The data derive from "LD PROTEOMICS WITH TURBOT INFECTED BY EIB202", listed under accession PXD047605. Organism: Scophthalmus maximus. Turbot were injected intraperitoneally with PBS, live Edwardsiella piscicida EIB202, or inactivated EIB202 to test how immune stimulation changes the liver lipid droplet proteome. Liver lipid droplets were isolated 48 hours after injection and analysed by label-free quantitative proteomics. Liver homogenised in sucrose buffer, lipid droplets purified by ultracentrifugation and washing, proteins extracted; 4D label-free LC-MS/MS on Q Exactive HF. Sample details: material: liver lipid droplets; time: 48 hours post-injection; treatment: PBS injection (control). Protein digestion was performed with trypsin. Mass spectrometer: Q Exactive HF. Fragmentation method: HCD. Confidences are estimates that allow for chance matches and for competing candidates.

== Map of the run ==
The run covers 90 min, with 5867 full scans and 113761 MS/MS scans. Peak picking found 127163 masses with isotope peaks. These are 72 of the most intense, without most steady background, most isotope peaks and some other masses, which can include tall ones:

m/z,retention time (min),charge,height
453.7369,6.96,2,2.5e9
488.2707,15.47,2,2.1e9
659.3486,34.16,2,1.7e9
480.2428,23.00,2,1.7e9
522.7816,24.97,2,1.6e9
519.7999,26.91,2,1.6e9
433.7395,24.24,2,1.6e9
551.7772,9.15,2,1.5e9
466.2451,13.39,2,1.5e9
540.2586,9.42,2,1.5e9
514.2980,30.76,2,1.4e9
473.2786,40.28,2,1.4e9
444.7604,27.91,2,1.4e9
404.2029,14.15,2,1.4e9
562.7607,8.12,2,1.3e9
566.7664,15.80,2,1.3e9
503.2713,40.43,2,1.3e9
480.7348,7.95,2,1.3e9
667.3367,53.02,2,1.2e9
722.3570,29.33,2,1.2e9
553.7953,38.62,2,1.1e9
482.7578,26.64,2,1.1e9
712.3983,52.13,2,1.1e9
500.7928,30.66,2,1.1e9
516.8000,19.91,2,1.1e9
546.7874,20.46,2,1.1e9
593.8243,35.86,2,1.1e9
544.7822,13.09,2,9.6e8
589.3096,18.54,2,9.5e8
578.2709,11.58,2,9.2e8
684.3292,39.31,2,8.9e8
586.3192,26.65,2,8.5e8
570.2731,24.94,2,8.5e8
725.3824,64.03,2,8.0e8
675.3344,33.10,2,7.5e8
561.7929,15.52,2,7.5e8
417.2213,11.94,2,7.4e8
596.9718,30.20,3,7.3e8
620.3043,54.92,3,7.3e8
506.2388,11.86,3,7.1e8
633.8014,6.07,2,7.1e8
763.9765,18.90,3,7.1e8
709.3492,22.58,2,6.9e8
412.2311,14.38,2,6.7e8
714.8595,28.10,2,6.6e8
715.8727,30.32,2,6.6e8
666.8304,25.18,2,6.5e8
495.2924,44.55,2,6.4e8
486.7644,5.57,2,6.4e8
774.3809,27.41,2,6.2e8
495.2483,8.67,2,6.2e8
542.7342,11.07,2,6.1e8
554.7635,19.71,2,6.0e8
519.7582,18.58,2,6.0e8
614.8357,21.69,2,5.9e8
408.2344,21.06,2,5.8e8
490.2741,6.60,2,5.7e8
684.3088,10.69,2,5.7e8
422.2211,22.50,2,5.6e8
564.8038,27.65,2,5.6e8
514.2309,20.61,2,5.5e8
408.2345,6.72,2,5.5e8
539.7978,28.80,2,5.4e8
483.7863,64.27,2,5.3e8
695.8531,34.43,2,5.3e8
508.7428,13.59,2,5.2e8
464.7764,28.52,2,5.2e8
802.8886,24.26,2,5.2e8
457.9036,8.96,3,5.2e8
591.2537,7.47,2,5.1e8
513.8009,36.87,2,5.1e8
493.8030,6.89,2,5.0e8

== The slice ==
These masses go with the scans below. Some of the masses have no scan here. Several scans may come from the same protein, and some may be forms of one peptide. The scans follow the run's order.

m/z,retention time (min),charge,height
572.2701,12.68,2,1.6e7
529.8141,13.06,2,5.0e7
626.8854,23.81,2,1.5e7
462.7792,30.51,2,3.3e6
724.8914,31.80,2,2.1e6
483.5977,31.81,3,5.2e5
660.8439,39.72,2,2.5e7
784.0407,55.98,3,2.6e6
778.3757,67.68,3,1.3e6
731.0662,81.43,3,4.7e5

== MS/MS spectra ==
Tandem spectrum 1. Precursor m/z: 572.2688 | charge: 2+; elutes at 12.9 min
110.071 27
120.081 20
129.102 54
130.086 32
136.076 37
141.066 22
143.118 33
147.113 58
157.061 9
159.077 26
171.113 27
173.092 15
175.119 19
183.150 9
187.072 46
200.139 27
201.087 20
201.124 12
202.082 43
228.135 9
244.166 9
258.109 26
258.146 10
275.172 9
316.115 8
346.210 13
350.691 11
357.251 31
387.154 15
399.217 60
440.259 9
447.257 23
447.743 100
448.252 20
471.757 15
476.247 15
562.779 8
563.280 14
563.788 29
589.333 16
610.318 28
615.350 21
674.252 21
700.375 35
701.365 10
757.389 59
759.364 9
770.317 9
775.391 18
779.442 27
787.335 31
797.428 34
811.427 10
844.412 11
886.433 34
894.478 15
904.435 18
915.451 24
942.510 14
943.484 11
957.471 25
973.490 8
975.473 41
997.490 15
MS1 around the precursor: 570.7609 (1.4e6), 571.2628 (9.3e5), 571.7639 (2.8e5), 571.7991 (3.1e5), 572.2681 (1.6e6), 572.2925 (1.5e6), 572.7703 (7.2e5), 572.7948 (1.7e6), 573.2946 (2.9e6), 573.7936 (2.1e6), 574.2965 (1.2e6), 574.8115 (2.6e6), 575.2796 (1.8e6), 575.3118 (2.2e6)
Peak labels:
  147.113 y1
  275.172 y2
  346.210 y3
  447.257 y4
  610.318 y5
  757.389 y6
  886.433 y7
  957.471 y8
  187.072 b2
  258.109 b3
  387.154 b4
  129.102 y1-H2O
  130.086 y1-NH3
  258.146 y2-NH3
  159.077 a2
  316.115 internal-DAE
  120.081 immonium F
  136.076 immonium Y
Proposed peptide: ADAEFYTAQK (99%)
Probably mixed in: SNYGHDIPLK (2+), giving b2 202.082, y3 357.251, b6 674.252, y7 779.442, b7 787.335, y8 942.510

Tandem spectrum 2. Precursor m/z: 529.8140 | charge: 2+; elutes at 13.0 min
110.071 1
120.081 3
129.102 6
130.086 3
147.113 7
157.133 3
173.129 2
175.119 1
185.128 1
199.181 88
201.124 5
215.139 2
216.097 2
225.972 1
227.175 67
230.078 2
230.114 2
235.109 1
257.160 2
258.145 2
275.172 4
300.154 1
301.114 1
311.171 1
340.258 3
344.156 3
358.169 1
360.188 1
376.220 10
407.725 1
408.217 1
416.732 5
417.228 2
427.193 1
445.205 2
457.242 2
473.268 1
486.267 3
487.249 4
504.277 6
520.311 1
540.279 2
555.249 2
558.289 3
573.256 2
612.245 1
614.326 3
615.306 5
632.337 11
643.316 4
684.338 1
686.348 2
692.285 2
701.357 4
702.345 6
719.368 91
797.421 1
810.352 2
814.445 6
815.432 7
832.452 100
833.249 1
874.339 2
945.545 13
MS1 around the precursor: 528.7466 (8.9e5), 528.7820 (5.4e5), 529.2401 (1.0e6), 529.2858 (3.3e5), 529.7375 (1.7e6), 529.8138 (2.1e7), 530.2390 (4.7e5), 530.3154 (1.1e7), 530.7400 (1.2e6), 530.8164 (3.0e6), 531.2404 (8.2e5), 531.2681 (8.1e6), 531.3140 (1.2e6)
Peak labels:
  147.113 y1
  275.172 y2
  376.220 y3
  504.277 y4
  632.337 y5
  719.368 y6
  360.188 y6++
  832.452 y7
  416.732 y7++
  945.545 y8
  473.268 y8++
  227.175 b2
  340.258 b3
  129.102 y1-H2O
  130.086 y1-NH3
  257.160 y2-H2O
  258.145 y2-NH3
  486.267 y4-H2O
  487.249 y4-NH3
  614.326 y5-H2O
  615.306 y5-NH3
  701.357 y6-H2O
  702.345 y6-NH3
  814.445 y7-H2O
  815.432 y7-NH3
  407.725 y7-H2O++
  408.217 y7-NH3++
  199.181 a2
  173.129 internal-IS-CO
  201.124 internal-IS
  216.097 internal-SQ
  230.114 internal-QT
  344.156 internal-SQQ
  445.205 internal-SQQT
  457.242 internal-ISQQ
Proposed peptide: LLISQQTQK (99%)

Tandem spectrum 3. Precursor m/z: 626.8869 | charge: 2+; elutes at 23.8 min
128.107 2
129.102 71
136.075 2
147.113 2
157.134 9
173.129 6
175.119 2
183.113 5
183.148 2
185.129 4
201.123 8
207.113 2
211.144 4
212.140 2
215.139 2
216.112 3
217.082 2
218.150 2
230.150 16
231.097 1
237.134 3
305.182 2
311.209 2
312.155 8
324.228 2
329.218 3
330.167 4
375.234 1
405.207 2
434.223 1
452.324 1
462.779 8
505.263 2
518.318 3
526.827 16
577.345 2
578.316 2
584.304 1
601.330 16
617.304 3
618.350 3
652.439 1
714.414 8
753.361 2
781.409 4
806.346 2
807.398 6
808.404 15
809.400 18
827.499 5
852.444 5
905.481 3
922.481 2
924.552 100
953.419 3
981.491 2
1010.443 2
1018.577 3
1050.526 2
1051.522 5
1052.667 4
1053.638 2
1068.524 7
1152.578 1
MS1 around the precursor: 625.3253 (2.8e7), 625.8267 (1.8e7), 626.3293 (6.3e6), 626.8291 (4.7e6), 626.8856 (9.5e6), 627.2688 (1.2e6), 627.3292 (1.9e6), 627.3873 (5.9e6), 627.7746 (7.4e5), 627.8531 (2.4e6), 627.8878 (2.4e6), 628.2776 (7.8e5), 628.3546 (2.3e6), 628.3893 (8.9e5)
Peak labels:
  175.119 y1
  375.234 y3
  601.330 y5
  714.414 y6
  827.499 y7
  924.552 y8
  462.779 y8++
  526.827 y9++
  577.345 y10++
  201.123 b2
  329.218 b3
  652.439 b6
  584.304 y5-NH3
  518.318 y9-NH3++
  183.113 b2-H2O
  311.209 b3-H2O
  173.129 a2
  183.148 internal-PI-CO
  211.144 internal-PI
  212.140 internal-TK-H2O
  217.082 internal-ES
  230.150 internal-TK
  312.155 internal-ESI-H2O
  324.228 internal-PII
  330.167 internal-ESI
  452.324 internal-KPII
Proposed peptide: VTKPIIPESIR (99%)

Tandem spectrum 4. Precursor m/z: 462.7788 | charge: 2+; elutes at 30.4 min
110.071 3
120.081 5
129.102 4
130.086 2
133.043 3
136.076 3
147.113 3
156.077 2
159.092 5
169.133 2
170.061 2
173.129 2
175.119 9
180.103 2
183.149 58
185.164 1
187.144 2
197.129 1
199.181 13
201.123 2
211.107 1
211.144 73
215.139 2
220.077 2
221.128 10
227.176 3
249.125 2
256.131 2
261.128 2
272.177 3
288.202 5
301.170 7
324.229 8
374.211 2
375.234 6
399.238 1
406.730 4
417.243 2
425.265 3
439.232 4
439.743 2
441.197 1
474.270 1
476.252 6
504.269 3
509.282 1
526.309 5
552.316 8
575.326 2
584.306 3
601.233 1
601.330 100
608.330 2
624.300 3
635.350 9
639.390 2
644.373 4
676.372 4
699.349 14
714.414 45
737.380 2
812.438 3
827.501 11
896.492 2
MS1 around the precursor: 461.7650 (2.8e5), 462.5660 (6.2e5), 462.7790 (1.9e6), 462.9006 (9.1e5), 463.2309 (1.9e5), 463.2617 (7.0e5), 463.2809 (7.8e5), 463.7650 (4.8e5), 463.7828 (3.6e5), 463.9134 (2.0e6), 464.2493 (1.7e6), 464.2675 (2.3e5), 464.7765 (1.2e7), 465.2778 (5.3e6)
Relative to scan 3, this peptide measures about 328.22 Da lighter. Recurring here: scan 3's y1, y3, y5, y6 and y7. Shifted by that mass: scan 3's b6 to 324.229 (b3 here).
Peak labels:
  175.119 y1
  288.202 y2
  375.234 y3
  504.269 y4
  601.330 y5
  301.170 y5++
  714.414 y6
  827.501 y7
  211.144 b2
  324.229 b3
  584.306 y5-NH3
  183.149 a2
  173.129 internal-SI-CO
  199.181 internal-II-CO
  201.123 internal-SI
  227.176 internal-II
Proposed peptide: PIIPESIR (99%)

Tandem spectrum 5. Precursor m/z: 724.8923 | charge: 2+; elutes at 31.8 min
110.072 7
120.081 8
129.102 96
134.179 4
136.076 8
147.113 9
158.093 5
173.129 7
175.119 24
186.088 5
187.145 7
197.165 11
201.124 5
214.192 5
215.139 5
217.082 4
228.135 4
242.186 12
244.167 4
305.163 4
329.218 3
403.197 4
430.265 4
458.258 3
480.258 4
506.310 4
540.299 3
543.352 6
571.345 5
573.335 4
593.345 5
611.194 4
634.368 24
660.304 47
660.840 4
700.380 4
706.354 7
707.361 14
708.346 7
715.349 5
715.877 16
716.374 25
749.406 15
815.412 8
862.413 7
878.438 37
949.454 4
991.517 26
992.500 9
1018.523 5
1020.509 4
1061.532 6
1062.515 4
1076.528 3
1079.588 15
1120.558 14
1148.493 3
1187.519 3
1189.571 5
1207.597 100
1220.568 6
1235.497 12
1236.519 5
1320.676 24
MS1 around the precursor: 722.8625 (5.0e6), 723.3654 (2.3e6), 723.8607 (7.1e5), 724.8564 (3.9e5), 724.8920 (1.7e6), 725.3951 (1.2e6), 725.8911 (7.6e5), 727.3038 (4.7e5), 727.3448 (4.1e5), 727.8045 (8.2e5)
Peak labels:
  175.119 y1
  506.310 y4
  634.368 y6
  749.406 y7
  878.438 y8
  991.517 y9
  1120.558 y10
  1207.597 y11
  1320.676 y12
  660.840 y12++
  242.186 b2
  329.218 b3
  458.258 b4
  571.345 b5
  700.380 b6
  815.412 b7
  158.093 y1-NH3
  1189.571 y11-H2O
  214.192 a2
  430.265 a4
  543.352 a5
  715.877 prec-H2O++
  716.374 prec-NH3++
  173.129 internal-IS-CO
  201.124 internal-IS
  217.082 internal-SE
  120.081 immonium F
Proposed peptide: KISEIEDGAFLAR (99%)

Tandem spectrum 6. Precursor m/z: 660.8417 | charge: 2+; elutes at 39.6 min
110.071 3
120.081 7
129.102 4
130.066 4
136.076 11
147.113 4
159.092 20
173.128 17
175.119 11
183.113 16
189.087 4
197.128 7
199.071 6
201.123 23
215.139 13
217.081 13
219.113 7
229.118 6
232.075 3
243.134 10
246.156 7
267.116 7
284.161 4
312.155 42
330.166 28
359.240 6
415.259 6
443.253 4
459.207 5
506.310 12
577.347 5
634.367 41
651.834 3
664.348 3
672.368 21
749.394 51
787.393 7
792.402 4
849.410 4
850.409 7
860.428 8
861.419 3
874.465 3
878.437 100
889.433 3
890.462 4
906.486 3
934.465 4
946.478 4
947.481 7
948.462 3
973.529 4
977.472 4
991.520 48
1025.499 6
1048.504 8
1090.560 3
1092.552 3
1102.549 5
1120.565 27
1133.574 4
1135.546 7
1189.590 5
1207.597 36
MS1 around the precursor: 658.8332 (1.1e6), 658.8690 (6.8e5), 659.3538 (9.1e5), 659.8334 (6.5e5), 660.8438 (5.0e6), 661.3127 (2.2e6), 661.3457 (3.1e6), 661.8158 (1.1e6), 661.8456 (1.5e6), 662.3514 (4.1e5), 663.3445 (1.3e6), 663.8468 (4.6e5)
Against scan 5, the neutral mass is about 128.10 Da lighter. Recurring here: scan 5's y1, y4, y6, y7, y8, y9, y10 and y11. Shifted by that mass: scan 5's b3 to 201.123 (b2 here), b4 to 330.166 (b3 here), b5 to 443.253 (b4 here).
Peak labels:
  175.119 y1
  246.156 y2
  359.240 y3
  506.310 y4
  577.347 y5
  634.367 y6
  749.394 y7
  878.437 y8
  991.520 y9
  1120.565 y10
  1207.597 y11
  201.123 b2
  330.166 b3
  443.253 b4
  860.428 y8-H2O
  861.419 y8-NH3
  1102.549 y10-H2O
  1189.590 y11-H2O
  183.113 b2-H2O
  312.155 b3-H2O
  173.128 a2
  651.834 prec-H2O++
  189.087 internal-SE-CO
  199.071 internal-SE-H2O
  215.139 internal-EI-CO
  217.081 internal-SE
  219.113 internal-AF
  243.134 internal-EI
  459.207 internal-SEIE
  120.081 immonium F
Proposed peptide: ISEIEDGAFLAR (99%)

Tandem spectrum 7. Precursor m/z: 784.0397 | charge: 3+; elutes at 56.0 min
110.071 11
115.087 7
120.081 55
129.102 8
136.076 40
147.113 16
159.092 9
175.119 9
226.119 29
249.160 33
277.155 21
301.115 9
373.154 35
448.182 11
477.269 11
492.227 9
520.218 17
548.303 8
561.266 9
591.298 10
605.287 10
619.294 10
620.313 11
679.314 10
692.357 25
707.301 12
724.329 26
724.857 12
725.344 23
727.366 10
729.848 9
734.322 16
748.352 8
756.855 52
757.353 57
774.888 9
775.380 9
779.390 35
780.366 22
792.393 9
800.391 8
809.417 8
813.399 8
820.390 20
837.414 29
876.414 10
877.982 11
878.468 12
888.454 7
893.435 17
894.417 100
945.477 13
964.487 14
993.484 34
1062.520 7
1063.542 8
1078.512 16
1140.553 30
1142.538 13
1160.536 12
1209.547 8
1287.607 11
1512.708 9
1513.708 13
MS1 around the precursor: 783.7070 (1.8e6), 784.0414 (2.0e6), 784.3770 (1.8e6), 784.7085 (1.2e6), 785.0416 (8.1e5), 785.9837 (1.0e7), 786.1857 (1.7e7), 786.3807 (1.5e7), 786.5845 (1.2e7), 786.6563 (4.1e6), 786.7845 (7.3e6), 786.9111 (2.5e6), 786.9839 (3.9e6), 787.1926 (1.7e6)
Peak labels:
  147.113 y1
  477.269 y5
  548.303 y6
  692.357 y8
  779.390 y9
  894.417 y10
  993.484 y11
  1140.553 y12
  1512.708 y15
  756.855 y15++
  813.399 y16++
  277.155 b2
  724.329 b6
  837.414 b7
  1062.520 b9
  129.102 y1-H2O
  876.414 y10-H2O
  724.857 y15-CH4SO++
  707.301 b6-NH3
  820.390 b7-NH3
  249.160 a2
  809.417 a7
  226.119 internal-PQ
  301.115 internal-GNE
  373.154 internal-PQM(ox)
  448.182 internal-FGNE
  619.294 internal-PQM(ox)FV
  734.322 internal-PQM(ox)FVD
  120.081 immonium F
  136.076 immonium Y
  757.353 y15++ M+1
  1513.708 y15 M+1
Proposed peptide: IYFGNEIPQM(ox)FVDSGSAGSSVK as its M+1 isotope (98%)

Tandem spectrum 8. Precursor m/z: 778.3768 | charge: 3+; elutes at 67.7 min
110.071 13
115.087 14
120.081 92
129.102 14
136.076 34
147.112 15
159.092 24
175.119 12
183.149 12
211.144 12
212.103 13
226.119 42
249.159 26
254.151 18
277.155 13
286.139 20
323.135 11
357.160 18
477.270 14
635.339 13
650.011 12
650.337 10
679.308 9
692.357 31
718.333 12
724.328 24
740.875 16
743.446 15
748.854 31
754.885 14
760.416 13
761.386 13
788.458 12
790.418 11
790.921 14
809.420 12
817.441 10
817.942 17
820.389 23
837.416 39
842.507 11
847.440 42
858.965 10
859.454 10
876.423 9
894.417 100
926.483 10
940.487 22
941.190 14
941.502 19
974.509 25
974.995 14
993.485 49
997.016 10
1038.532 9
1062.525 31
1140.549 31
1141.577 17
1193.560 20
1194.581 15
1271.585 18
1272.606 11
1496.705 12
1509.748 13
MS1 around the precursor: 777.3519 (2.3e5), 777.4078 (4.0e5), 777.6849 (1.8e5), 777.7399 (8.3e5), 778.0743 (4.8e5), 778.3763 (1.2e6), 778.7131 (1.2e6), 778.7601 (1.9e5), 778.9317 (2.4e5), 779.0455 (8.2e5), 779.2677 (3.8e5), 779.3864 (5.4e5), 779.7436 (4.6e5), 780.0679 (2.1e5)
Peak labels:
  147.112 y1
  477.270 y5
  635.339 y7
  692.357 y8
  894.417 y10
  993.485 y11
  1140.549 y12
  1271.585 y13
  1496.705 y15
  748.854 y15++
  277.155 b2
  724.328 b6
  837.416 b7
  1062.525 b9
  1193.560 b10
  129.102 y1-H2O
  761.386 y9-H2O
  820.389 b7-NH3
  249.159 a2
  809.420 a7
  183.149 internal-IP-CO
  211.144 internal-IP
  226.119 internal-PQ
  357.160 internal-PQM
  120.081 immonium F
  136.076 immonium Y
Proposed peptide: IYFGNEIPQMFVDSGSAGSSVK (99%)

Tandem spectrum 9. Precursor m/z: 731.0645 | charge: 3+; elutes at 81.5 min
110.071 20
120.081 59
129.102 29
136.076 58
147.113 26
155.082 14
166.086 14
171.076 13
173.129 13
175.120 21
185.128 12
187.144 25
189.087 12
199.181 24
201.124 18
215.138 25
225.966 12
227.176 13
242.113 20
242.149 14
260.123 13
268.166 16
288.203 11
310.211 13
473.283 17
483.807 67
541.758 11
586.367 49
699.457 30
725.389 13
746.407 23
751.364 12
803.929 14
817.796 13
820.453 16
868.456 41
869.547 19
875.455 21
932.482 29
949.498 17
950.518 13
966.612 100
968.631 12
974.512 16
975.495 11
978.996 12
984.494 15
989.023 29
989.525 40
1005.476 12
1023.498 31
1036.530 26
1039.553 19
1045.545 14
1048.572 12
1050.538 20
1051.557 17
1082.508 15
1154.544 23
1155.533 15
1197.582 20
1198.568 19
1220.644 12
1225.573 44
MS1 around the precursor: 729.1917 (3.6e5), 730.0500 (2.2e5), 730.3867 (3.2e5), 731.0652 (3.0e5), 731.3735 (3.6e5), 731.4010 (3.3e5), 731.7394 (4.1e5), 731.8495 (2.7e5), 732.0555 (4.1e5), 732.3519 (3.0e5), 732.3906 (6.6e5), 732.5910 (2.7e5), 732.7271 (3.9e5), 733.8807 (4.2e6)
Peak labels:
  175.120 y1
  473.283 y4
  586.367 y5
  699.457 y6
  869.547 y8
  966.612 y9
  483.807 y9++
  803.929 y15++
  868.456 y16++
  932.482 y17++
  989.023 y18++
  1039.553 y19++
  215.138 b2
  1023.498 b9
  1154.544 b10
  1225.573 b11
  310.211 b3-H2O
  1005.476 b9-H2O
  187.144 a2
  1197.582 a11
  725.389 prec-NH3+++
  155.082 internal-PG
  171.076 internal-TS-H2O
  189.087 internal-TS
  199.181 internal-LI-CO
  227.176 internal-LI
  242.149 internal-LQ
  268.166 internal-PGL
  989.525 y18++ M+1
Proposed peptide: LTLQEDLTSMAPGLIIQAVR with a sodium ion in place of a proton (+21.982 Da) (unlocalised) (90%)

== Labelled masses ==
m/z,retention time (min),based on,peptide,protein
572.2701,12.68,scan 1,ADAEFYTAQK,erlin2
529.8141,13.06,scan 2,LLISQQTQK,erlin2
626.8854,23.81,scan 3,VTKPIIPESIR,erlin2
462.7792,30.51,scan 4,PIIPESIR,erlin2
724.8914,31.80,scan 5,KISEIEDGAFLAR,erlin2
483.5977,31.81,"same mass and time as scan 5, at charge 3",KISEIEDGAFLAR,erlin2
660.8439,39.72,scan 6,ISEIEDGAFLAR,erlin2
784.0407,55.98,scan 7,IYFGNEIPQM(ox)FVDSGSAGSSVK as its M+1 isotope,erlin2
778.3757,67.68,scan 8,IYFGNEIPQMFVDSGSAGSSVK,erlin2
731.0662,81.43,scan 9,LTLQEDLTSMAPGLIIQAVR with a sodium ion in place of a proton (+21.982 Da) (unlocalised),erlin2

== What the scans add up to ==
- Scans 1, 2, 3, 4, 5, 6, 7, 8 and 9: 8 peptides of Band 7 domain-containing protein (erlin2, A0A8D3BEA5). These scans cover residues 150-180, 193-201, 241-253, 258-267 and 295-316 of its 363 residues.